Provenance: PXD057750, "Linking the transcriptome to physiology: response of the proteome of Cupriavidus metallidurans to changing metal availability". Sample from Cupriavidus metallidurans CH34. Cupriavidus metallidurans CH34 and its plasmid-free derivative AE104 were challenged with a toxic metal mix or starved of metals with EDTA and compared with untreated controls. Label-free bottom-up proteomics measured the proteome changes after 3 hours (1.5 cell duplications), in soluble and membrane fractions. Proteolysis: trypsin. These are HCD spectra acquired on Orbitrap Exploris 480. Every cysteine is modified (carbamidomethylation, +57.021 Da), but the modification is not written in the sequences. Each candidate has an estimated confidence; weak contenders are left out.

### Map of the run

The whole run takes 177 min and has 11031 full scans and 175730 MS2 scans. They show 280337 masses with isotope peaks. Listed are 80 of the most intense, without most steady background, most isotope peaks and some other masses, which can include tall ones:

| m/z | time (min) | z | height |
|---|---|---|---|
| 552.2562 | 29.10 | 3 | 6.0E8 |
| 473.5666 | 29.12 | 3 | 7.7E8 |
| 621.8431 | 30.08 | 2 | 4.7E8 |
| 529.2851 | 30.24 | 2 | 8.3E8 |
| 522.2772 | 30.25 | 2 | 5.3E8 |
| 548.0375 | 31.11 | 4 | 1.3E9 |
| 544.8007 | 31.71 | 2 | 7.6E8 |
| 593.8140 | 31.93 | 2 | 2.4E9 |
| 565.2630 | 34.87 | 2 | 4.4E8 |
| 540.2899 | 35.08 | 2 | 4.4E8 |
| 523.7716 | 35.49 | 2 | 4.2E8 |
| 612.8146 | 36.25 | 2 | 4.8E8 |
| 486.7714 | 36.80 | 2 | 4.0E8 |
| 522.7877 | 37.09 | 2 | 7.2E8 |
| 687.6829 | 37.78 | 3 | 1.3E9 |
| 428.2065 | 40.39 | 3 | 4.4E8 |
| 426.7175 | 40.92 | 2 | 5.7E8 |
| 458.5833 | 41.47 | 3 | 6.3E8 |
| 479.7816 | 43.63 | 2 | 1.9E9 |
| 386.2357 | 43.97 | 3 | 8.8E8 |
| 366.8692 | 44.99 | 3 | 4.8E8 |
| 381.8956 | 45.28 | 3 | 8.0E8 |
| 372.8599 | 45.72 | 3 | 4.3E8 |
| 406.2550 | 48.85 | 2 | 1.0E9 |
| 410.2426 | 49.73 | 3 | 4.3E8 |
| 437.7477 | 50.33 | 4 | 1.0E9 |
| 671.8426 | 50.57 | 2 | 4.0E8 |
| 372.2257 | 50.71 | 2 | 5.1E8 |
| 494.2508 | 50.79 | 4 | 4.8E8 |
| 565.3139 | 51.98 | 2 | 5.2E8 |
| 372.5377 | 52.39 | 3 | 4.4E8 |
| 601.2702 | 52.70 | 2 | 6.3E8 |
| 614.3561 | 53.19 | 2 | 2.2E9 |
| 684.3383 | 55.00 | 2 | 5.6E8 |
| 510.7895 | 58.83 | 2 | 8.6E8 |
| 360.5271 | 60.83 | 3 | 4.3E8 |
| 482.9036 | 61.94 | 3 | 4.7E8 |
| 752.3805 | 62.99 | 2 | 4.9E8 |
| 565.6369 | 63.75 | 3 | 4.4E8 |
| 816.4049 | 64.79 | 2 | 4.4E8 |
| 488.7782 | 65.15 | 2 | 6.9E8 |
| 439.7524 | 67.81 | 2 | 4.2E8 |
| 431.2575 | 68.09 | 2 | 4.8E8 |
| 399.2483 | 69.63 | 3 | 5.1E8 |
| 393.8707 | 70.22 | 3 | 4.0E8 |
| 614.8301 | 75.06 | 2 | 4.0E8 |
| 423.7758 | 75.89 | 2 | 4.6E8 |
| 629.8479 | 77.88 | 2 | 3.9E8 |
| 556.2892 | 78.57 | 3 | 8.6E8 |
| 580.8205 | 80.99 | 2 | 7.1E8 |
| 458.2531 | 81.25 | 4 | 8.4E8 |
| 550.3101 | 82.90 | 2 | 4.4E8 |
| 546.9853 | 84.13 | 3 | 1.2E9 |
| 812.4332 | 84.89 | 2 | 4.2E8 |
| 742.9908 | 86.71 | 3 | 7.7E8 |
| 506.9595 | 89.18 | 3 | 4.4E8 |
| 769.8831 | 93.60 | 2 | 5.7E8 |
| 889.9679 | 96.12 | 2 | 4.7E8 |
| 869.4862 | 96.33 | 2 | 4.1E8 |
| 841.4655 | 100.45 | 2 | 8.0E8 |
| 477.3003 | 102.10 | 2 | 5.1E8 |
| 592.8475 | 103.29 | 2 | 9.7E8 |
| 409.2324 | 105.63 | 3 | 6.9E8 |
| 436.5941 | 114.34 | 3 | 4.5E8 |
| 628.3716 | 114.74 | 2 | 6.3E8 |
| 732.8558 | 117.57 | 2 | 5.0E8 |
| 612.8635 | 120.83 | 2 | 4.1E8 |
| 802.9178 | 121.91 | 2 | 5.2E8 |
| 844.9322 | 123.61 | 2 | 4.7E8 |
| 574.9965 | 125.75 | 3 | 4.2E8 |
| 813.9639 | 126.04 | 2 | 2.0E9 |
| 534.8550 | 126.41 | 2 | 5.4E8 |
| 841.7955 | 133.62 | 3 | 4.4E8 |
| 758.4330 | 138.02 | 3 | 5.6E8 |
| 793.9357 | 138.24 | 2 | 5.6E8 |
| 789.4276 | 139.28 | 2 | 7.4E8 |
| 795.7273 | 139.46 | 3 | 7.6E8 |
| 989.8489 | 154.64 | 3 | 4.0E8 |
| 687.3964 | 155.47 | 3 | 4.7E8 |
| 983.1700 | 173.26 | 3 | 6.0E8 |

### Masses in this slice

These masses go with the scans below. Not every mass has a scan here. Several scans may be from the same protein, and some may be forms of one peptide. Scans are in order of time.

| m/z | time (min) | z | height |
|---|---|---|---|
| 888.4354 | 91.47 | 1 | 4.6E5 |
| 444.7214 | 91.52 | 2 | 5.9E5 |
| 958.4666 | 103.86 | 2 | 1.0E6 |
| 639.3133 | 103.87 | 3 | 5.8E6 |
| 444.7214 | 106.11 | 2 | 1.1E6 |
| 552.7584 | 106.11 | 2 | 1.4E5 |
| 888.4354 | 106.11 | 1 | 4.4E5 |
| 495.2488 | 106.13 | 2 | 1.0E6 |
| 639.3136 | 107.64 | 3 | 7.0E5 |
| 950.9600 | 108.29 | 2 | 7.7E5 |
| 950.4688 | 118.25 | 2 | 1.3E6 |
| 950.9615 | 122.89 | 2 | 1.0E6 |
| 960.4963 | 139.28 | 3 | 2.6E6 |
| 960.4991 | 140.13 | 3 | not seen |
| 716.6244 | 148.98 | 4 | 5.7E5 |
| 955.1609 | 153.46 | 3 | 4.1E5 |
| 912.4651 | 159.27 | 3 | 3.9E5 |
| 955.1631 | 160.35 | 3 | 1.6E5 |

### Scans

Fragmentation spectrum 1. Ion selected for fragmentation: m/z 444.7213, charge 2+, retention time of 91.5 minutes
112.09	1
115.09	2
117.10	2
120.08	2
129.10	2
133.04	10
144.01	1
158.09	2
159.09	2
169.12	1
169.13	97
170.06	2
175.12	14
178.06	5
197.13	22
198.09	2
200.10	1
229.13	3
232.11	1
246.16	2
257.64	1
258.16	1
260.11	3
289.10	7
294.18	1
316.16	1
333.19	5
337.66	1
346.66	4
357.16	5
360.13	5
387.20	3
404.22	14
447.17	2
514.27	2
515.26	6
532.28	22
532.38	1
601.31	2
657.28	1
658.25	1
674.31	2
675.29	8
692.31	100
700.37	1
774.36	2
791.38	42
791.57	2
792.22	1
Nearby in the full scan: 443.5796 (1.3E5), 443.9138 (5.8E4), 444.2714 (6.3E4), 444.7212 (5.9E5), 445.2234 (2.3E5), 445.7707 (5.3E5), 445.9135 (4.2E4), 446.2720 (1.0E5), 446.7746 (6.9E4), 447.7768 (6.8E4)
Top hit: PVCQASAR
Assignment confidence: high
Marked peaks:
175.12  y1
246.16  y2
333.19  y3
404.22  y4
532.28  y5
692.31  y6
346.66  y6++
791.38  y7
197.13  b2
357.16  b3
158.09  y1-NH3
229.13  y2-NH3
316.16  y3-NH3
387.20  y4-NH3
514.27  y5-H2O
515.26  y5-NH3
257.64  y5-H2O++
675.29  y6-NH3
337.66  y6-H2O++
774.36  y7-NH3
169.13  a2
200.10  internal QA
232.11  internal VC-CO
260.11  internal VC
289.10  internal CQ
360.13  internal CQA
447.17  internal CQAS
112.09  Imm-R-NH3
133.04  Imm-C(cam)

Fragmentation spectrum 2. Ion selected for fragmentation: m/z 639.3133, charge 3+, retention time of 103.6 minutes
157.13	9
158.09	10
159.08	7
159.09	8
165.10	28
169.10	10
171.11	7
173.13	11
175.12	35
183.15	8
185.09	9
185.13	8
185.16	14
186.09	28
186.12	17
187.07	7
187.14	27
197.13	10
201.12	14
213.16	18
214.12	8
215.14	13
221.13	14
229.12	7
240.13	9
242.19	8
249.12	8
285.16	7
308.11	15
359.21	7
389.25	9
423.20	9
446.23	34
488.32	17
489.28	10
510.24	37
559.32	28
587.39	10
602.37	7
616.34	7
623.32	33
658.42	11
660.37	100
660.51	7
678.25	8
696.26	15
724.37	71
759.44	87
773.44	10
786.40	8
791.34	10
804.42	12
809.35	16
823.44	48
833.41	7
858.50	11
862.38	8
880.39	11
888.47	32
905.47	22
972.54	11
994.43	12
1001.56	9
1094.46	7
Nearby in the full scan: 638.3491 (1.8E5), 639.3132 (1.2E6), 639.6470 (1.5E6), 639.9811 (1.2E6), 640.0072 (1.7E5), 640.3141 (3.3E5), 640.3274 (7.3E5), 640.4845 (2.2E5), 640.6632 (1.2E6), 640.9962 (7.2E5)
Top hit: FCTTEGLANVVTLSTM(+15.99)R
Assignment confidence: high
Marked peaks:
175.12  y1
423.20  y3
510.24  y4
623.32  y5
724.37  y6
823.44  y7
308.11  b2
696.26  b6
809.35  b7
880.39  b8
994.43  b9
158.09  y1-NH3
359.21  y3-CH4SO
446.23  y4-CH4SO
559.32  y5-CH4SO
660.37  y6-CH4SO
759.44  y7-CH4SO
858.50  y8-CH4SO
678.25  b6-H2O
791.34  b7-H2O
862.38  b8-H2O
285.16  internal ANV

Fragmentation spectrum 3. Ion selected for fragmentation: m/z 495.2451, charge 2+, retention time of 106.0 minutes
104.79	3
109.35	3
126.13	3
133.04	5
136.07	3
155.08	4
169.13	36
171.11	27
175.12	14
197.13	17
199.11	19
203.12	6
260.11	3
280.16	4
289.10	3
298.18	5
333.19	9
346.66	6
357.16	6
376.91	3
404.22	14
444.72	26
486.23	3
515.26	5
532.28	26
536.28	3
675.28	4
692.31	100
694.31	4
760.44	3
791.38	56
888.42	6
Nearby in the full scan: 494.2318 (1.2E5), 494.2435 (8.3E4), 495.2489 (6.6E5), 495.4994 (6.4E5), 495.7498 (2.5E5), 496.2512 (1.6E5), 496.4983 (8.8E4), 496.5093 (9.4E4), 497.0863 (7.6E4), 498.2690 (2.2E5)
Relative to scan 1, the neutral mass is about 101.05 Da heavier. Recurring here: scan 1's y1, y3, y4, y5, y6, y6++ and y7. Moved by the same mass: scan 1's b2 to 298.18 (b3 here).
Top hit: TPVCQASAR
Assignment confidence: high
Marked peaks:
175.12  y1
333.19  y3
404.22  y4
532.28  y5
692.31  y6
346.66  y6++
791.38  y7
444.72  y8++
199.11  b2
298.18  b3
515.26  y5-NH3
280.16  b3-H2O
171.11  a2
169.13  internal PV-CO
197.13  internal PV
260.11  internal VC
289.10  internal CQ
357.16  internal PVC
133.04  Imm-C(cam)

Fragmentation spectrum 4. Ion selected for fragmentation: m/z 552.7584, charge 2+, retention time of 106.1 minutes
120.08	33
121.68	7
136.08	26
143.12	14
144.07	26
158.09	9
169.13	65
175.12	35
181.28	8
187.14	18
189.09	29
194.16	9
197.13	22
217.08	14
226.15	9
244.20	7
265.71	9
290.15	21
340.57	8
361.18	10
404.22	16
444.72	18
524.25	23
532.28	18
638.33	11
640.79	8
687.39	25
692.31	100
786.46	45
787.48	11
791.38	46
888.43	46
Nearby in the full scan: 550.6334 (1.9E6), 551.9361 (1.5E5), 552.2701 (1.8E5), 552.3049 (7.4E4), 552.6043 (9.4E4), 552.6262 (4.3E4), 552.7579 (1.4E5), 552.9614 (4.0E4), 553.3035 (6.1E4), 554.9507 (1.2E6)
Compared with scan 3, this peptide measures about 115.03 Da heavier. The two peak together, so the shorter may have broken off the longer in the ion source. Shared peaks include that scan's y1, y4, y5, y6, y7 and y8++.
Top hit: DTPVCQASAR
Assignment confidence: high
Marked peaks:
175.12  y1
404.22  y4
532.28  y5
692.31  y6
791.38  y7
888.43  y8
444.72  y8++
217.08  b2
158.09  y1-NH3
189.09  a2
169.13  internal PV-CO
197.13  internal PV

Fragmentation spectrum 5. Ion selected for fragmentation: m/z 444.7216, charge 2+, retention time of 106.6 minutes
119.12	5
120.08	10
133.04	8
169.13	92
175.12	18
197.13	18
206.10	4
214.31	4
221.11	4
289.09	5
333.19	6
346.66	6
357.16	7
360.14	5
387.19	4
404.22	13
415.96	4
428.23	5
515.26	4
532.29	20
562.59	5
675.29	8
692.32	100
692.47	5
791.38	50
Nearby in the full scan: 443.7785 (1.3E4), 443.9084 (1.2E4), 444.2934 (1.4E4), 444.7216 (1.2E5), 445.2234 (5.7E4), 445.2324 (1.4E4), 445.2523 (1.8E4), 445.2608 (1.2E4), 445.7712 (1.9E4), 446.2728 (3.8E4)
The same precursor as scan 1, but 15 min later. Recurring here: scan 1's b3, y1, y3, y4, y5, y6, y6++ and y7.
Top hit: PVCQASAR
Assignment confidence: high
Marked peaks:
175.12  y1
333.19  y3
404.22  y4
532.29  y5
692.32  y6
346.66  y6++
791.38  y7
197.13  b2
357.16  b3
387.19  y4-NH3
515.26  y5-NH3
675.29  y6-NH3
169.13  a2
289.09  internal CQ
360.14  internal CQA
133.04  Imm-C(cam)

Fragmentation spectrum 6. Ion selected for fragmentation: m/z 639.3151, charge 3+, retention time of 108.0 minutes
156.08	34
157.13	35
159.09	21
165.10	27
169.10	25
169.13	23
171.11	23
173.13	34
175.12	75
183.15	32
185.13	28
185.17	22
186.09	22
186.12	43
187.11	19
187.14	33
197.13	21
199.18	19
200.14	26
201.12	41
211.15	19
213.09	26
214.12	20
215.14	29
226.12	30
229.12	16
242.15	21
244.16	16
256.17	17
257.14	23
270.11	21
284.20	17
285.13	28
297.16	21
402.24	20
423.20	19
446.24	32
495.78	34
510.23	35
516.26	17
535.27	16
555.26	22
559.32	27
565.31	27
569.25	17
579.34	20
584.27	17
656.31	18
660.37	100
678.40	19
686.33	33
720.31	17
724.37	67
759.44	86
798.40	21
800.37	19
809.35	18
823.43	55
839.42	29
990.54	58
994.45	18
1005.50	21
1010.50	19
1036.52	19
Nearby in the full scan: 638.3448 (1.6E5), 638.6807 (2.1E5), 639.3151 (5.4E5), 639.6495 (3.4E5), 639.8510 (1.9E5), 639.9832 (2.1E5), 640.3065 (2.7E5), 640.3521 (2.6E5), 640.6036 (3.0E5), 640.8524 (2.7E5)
The same precursor as scan 2, but 4 min later. Shared peaks include that scan's b7, y1, y3, y4, y6 and y7.
Top hit: FCTTEGLANVVTLSTM(+15.99)R
Assignment confidence: fairly high
Marked peaks:
175.12  y1
423.20  y3
510.23  y4
724.37  y6
823.43  y7
809.35  b7
446.24  y4-CH4SO
559.32  y5-CH4SO
660.37  y6-CH4SO
759.44  y7-CH4SO

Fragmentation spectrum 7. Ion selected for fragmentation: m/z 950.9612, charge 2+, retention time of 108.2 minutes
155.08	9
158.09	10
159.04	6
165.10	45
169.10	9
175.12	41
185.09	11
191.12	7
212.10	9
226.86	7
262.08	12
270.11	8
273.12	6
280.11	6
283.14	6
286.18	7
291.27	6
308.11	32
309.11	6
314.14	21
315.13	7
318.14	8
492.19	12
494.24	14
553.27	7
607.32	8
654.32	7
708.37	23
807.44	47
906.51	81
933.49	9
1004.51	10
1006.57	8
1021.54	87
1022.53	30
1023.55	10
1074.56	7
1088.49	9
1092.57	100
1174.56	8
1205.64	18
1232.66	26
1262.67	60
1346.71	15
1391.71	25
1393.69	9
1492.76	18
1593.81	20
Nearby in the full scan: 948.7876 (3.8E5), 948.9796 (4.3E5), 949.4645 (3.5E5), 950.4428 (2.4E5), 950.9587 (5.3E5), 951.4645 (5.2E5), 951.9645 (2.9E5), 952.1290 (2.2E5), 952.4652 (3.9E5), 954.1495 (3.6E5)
Top hit: FCTTEGLAN(+0.98)VVTLSTMR
Assignment confidence: high
Marked peaks:
175.12  y1
494.24  y4
607.32  y5
708.37  y6
807.44  y7
906.51  y8
1021.54  y9
1092.57  y10
1205.64  y11
1262.67  y12
1391.71  y13
1492.76  y14
1593.81  y15
308.11  b2
158.09  y1-NH3
1004.51  y9-NH3
1074.56  y10-H2O
492.19  b4-H2O
280.11  a2
262.08  internal CT

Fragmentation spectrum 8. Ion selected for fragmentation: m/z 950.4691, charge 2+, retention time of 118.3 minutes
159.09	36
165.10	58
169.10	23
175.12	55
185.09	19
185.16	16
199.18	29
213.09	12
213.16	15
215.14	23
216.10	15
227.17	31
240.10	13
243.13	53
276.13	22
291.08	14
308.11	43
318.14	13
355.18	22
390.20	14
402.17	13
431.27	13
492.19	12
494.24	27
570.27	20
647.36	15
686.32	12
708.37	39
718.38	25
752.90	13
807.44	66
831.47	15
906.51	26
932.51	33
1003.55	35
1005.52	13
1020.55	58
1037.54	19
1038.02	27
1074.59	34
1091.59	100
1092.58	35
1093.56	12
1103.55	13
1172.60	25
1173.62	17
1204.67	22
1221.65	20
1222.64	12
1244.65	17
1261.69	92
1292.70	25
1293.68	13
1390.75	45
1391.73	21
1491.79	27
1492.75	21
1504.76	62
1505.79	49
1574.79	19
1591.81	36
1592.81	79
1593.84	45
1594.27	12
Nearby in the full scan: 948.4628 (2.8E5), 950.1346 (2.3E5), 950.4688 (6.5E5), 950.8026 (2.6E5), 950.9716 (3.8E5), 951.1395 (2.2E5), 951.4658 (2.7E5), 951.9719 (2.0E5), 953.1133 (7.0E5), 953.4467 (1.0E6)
Compared with scan 7, this peptide measures about 0.98 Da lighter. Shared peaks include scan 7's b2, y1, y4, y6, y7 and y8. Shifted by that mass: scan 7's y9 to 1020.55, y10 to 1091.59, y11 to 1204.67, y12 to 1261.69, y13 to 1390.75.
Top hit: FCTTEGLANVVTLSTMR
Assignment confidence: high
Marked peaks:
175.12  y1
494.24  y4
708.37  y6
807.44  y7
906.51  y8
1020.55  y9
1091.59  y10
1204.67  y11
1261.69  y12
1390.75  y13
1491.79  y14
1592.81  y15
308.11  b2
1244.65  y12-NH3
1574.79  y15-H2O
492.19  b4-H2O

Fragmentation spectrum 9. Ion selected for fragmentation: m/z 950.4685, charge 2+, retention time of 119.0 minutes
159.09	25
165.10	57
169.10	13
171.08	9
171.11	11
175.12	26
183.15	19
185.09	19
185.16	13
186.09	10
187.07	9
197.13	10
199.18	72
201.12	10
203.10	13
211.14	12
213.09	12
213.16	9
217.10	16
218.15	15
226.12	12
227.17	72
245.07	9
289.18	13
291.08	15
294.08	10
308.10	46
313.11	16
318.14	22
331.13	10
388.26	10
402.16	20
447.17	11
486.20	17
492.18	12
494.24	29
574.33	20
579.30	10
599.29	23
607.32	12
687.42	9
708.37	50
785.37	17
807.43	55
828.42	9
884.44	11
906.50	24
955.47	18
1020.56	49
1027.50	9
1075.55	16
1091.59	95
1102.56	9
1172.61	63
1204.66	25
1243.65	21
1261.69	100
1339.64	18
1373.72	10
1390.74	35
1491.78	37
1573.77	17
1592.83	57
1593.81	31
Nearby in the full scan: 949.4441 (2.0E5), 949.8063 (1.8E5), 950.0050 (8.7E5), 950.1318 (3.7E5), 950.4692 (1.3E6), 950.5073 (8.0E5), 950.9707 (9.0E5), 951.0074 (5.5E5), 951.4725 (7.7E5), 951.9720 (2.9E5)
Same precursor as scan 8. Recurring here: that scan's y8, y9, y10, y11, y12, y13, y14 and y15.
Top hit: FCTTEGLANVVTLSTMR
Assignment confidence: high
Marked peaks:
175.12  y1
494.24  y4
607.32  y5
708.37  y6
807.43  y7
906.50  y8
1020.56  y9
1091.59  y10
1204.66  y11
1261.69  y12
1390.74  y13
1491.78  y14
1592.83  y15
308.10  b2
1373.72  y13-NH3
492.18  b4-H2O
171.11  internal GL
185.09  internal TT-H2O
186.09  internal AN
187.07  internal EG
201.12  internal VT
203.10  internal TT

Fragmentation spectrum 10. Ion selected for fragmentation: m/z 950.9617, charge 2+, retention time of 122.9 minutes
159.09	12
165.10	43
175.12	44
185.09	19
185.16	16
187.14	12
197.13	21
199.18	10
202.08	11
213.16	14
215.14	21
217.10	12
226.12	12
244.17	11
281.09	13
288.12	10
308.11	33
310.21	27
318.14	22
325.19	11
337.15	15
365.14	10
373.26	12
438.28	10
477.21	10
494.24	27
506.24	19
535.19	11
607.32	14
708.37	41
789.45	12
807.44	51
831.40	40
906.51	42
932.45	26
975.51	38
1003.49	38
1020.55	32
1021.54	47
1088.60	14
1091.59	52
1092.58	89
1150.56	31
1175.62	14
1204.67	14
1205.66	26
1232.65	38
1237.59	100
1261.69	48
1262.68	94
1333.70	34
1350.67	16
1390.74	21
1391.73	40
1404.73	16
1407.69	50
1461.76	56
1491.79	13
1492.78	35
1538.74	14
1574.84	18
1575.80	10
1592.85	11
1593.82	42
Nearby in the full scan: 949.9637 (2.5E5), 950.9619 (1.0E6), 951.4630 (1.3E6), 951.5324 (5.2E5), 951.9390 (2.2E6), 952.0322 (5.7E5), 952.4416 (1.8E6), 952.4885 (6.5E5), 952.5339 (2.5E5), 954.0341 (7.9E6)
The same precursor as scan 7, but 15 min later. The peaks in common include that scan's y8, y9, y10, y11, y12, y13, y14 and y15.
Top hit: FCTTEGLAN(+0.98)VVTLSTMR
Assignment confidence: fairly high
Marked peaks:
175.12  y1
494.24  y4
607.32  y5
708.37  y6
807.44  y7
906.51  y8
1021.54  y9
1092.58  y10
1205.66  y11
1262.68  y12
1391.73  y13
1492.78  y14
1593.82  y15
308.11  b2
1407.69  b13
477.21  y4-NH3
1575.80  y15-H2O
288.12  internal TEG

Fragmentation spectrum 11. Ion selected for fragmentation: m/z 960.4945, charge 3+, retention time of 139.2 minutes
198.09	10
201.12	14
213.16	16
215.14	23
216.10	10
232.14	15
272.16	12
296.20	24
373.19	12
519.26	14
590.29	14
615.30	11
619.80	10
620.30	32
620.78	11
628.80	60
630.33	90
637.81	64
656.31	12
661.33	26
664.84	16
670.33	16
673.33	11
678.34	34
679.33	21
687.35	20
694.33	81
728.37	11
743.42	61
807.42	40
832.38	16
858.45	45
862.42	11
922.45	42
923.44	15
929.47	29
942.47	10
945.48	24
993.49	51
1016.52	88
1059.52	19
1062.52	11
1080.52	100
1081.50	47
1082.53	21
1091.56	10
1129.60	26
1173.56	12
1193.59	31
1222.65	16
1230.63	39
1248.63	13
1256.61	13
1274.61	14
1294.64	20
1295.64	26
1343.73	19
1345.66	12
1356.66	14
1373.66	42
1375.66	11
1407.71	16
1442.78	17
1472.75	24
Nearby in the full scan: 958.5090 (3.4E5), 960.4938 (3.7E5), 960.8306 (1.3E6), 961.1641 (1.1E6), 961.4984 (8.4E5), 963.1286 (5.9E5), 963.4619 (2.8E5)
Top hit: KFNEAAGNLNNTVVLTISADLPFAM(+15.99)GR
Assignment confidence: high
Marked peaks:
232.14  y2
694.33  y6
807.42  y7
922.45  y8
993.49  y9
1080.52  y10
1193.59  y11
1294.64  y12
1407.71  y13
519.26  b4
590.29  b5
661.33  b6
832.38  b8
945.48  b9
1059.52  b10
1173.56  b11
1274.61  b12
637.81  b12++
1373.66  b13
687.35  b13++
1472.75  b14
630.33  y6-CH4SO
743.42  y7-CH4SO
858.45  y8-CH4SO
1016.52  y10-CH4SO
1062.52  y10-H2O
1129.60  y11-CH4SO
1343.73  y13-CH4SO
373.19  b3-NH3
1256.61  b12-H2O
628.80  b12-H2O++
1356.66  b13-NH3
678.34  b13-H2O++
728.37  b14-NH3++
198.09  internal NT-H2O
201.12  internal TV
213.16  internal VL
215.14  internal LT
216.10  internal NT
272.16  internal ISA
1295.64  y12 iso1

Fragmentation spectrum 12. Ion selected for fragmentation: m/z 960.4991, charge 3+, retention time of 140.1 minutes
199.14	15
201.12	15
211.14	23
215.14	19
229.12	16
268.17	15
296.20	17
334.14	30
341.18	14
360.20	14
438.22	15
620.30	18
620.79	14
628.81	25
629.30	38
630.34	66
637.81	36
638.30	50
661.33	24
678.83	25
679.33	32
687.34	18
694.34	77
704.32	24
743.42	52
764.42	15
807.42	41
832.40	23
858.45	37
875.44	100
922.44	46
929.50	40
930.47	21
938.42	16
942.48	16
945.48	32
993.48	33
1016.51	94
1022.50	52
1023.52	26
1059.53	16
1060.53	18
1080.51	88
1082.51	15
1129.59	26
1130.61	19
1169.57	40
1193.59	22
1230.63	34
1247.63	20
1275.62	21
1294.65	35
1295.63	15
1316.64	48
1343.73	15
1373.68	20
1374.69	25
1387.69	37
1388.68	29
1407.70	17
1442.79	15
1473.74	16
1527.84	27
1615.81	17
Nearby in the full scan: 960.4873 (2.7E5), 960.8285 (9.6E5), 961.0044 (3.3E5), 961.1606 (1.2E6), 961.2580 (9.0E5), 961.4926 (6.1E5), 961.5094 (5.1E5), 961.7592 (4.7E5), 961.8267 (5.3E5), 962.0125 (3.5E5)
Same precursor as scan 11. The peaks in common include that scan's y6, y7, y8, y9, y10, y11, y12 and y13.
Top hit: KFNEAAGNLNNTVVLTISADLPFAM(+15.99)GR
Assignment confidence: high
Marked peaks:
694.34  y6
807.42  y7
922.44  y8
993.48  y9
1080.51  y10
1193.59  y11
1294.65  y12
1407.70  y13
661.33  b6
832.40  b8
945.48  b9
1059.53  b10
637.81  b12++
1373.68  b13
687.34  b13++
630.34  y6-CH4SO
743.42  y7-CH4SO
858.45  y8-CH4SO
1016.51  y10-CH4SO
1343.73  y13-CH4SO
1442.79  y14-CH4SO
628.81  b12-H2O++
629.30  b12-NH3++
678.83  b13-NH3++
679.33  b13-NH3++ iso1
1060.53  b10 iso1
1374.69  b13 iso1

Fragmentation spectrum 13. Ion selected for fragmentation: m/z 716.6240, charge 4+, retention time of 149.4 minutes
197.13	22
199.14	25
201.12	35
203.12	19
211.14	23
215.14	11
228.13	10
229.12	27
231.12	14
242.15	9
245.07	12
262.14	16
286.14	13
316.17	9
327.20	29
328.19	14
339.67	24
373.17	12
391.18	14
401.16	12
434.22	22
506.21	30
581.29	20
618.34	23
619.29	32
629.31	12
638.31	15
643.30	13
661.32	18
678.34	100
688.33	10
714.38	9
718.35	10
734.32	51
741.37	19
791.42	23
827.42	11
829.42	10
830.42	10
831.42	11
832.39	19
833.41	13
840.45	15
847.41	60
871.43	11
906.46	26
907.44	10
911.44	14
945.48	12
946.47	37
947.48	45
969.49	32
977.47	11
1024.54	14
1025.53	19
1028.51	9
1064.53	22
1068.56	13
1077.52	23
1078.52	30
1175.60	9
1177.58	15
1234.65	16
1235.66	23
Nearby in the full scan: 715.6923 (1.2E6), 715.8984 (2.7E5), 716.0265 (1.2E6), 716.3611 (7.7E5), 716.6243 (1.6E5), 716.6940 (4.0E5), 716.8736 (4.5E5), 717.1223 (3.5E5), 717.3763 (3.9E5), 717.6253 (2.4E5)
Compared with scan 11, this peptide measures about 15.99 Da lighter. Recurring here: scan 11's b6, b8 and b9. Shifted by that mass: scan 11's y6 to 678.34, y7 to 791.42, y8 to 906.46, y9 to 977.47, y10 to 1064.53.
Top hit: KFNEAAGNLNNTVVLTISADLPFAMGR
Assignment confidence: fairly high
Marked peaks:
434.22  y4
581.29  y5
678.34  y6
339.67  y6++
791.42  y7
906.46  y8
977.47  y9
1064.53  y10
1177.58  y11
661.32  b6
718.35  b7
832.39  b8
945.48  b9
629.31  b12-NH3++
1028.51  b20-NH3++
316.17  internal PFA

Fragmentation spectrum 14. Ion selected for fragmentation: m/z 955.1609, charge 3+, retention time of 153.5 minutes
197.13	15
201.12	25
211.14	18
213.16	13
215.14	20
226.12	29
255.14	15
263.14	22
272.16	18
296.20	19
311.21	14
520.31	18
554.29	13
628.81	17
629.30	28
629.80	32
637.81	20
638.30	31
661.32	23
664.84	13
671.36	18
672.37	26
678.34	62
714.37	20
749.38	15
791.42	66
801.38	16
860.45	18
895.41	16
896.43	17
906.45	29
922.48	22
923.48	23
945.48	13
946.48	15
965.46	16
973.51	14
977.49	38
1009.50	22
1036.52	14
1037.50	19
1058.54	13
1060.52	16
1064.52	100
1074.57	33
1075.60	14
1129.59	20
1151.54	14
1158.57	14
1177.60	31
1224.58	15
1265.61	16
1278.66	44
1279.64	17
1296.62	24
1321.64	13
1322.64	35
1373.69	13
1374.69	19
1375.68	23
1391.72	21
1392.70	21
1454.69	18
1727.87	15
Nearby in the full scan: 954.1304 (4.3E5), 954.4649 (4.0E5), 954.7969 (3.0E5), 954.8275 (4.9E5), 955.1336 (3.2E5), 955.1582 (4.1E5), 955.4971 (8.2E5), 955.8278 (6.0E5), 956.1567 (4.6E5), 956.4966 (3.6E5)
Same neutral mass as scan 13, in a different charge state, but 4 min later. Shared peaks include scan 13's b6, b9, y6, y7, y8, y9, y10 and y11.
Top hit: KFNEAAGNLNNTVVLTISADLPFAMGR
Assignment confidence: fairly high
Marked peaks:
678.34  y6
791.42  y7
906.45  y8
977.49  y9
1064.52  y10
1177.60  y11
1278.66  y12
1391.72  y13
661.32  b6
945.48  b9
637.81  b12++
1373.69  b13
628.81  b12-H2O++
629.30  b12-NH3++
272.16  internal ISA
629.80  b12-NH3++ iso1
638.30  b12++ iso1
946.48  b9 iso1
1374.69  b13 iso1
1375.68  b13 iso2

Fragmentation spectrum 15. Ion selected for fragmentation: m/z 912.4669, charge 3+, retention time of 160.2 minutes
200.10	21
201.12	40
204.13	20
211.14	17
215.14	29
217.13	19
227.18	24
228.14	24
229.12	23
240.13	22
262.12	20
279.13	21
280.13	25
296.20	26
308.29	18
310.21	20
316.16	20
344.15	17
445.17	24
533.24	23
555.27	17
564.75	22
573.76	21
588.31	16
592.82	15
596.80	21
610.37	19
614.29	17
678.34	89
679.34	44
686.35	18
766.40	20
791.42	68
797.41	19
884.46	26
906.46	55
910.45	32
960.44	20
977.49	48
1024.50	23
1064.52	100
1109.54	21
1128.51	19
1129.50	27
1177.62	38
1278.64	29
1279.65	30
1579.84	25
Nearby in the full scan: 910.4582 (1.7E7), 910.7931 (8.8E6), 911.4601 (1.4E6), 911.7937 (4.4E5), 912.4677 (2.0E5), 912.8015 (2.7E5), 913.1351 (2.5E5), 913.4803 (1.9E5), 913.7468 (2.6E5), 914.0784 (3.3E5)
Against scan 14, the neutral mass is about 128.08 Da lighter. The peaks in common include that scan's y6, y7, y8, y9, y10, y11 and y12. Moved by the same mass: scan 14's b6 to 533.24 (b5 here).
Top hit: FNEAAGNLNNTVVLTISADLPFAMGR
Assignment confidence: fairly high
Marked peaks:
678.34  y6
791.42  y7
906.46  y8
977.49  y9
1064.52  y10
1177.62  y11
1278.64  y12
262.12  b2
533.24  b5
445.17  b4-NH3
1128.51  b11-H2O
1129.50  b11-NH3
200.10  internal AAG
316.16  internal PFA
1279.65  y12 iso1

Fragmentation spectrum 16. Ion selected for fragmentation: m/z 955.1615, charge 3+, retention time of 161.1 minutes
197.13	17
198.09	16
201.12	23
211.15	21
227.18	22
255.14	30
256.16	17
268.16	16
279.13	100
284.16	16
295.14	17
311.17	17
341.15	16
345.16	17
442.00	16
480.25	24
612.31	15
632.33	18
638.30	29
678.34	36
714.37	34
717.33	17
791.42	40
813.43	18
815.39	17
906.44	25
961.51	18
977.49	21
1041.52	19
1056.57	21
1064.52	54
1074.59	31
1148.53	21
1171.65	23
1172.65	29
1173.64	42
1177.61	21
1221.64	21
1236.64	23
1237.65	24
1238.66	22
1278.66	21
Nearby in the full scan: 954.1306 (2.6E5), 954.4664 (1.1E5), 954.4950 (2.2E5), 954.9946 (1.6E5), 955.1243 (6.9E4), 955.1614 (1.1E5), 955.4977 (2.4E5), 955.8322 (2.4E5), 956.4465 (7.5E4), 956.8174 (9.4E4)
Same precursor as scan 14, but 8 min later. Shared peaks include scan 14's y6, y7, y8, y9, y10, y11 and y12.
Top hit: KFNEAAGNLNNTVVLTISADLPFAMGR
Assignment confidence: fairly high
Marked peaks:
678.34  y6
791.42  y7
906.44  y8
977.49  y9
1064.52  y10
1177.61  y11
1278.66  y12
1237.65  y24++
480.25  y9-H2O++
1041.52  b10-H2O

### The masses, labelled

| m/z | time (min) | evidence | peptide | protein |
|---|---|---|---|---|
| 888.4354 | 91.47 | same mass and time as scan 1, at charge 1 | PVCQASAR | tpx |
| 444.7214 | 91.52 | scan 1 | PVCQASAR | tpx |
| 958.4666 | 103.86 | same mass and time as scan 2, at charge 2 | FCTTEGLANVVTLSTM(+15.99)R | tpx |
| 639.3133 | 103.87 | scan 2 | FCTTEGLANVVTLSTM(+15.99)R | tpx |
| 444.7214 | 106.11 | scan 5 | PVCQASAR | tpx |
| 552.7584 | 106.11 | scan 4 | DTPVCQASAR | tpx |
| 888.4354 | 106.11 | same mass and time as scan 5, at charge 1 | PVCQASAR | tpx |
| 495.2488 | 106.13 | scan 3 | TPVCQASAR | tpx |
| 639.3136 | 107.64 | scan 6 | FCTTEGLANVVTLSTM(+15.99)R | tpx |
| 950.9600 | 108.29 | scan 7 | FCTTEGLAN(+0.98)VVTLSTMR | tpx |
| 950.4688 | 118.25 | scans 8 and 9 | FCTTEGLANVVTLSTMR | tpx |
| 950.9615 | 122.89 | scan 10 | FCTTEGLAN(+0.98)VVTLSTMR | tpx |
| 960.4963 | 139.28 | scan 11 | KFNEAAGNLNNTVVLTISADLPFAM(+15.99)GR | tpx |
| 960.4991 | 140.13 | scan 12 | KFNEAAGNLNNTVVLTISADLPFAM(+15.99)GR | tpx |
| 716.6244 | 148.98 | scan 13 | KFNEAAGNLNNTVVLTISADLPFAMGR | tpx |
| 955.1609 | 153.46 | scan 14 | KFNEAAGNLNNTVVLTISADLPFAMGR | tpx |
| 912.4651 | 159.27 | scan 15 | FNEAAGNLNNTVVLTISADLPFAMGR | tpx |
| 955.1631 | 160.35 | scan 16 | KFNEAAGNLNNTVVLTISADLPFAMGR | tpx |

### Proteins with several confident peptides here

- Scans 1, 2, 3, 4, 5, 6, 7, 8, 9, 10, 11, 12, 13, 14, 15 and 16: 6 peptides of Thiol peroxidase (tpx, Q1LIT6). These scans cover residues 56-109 of its 166 residues.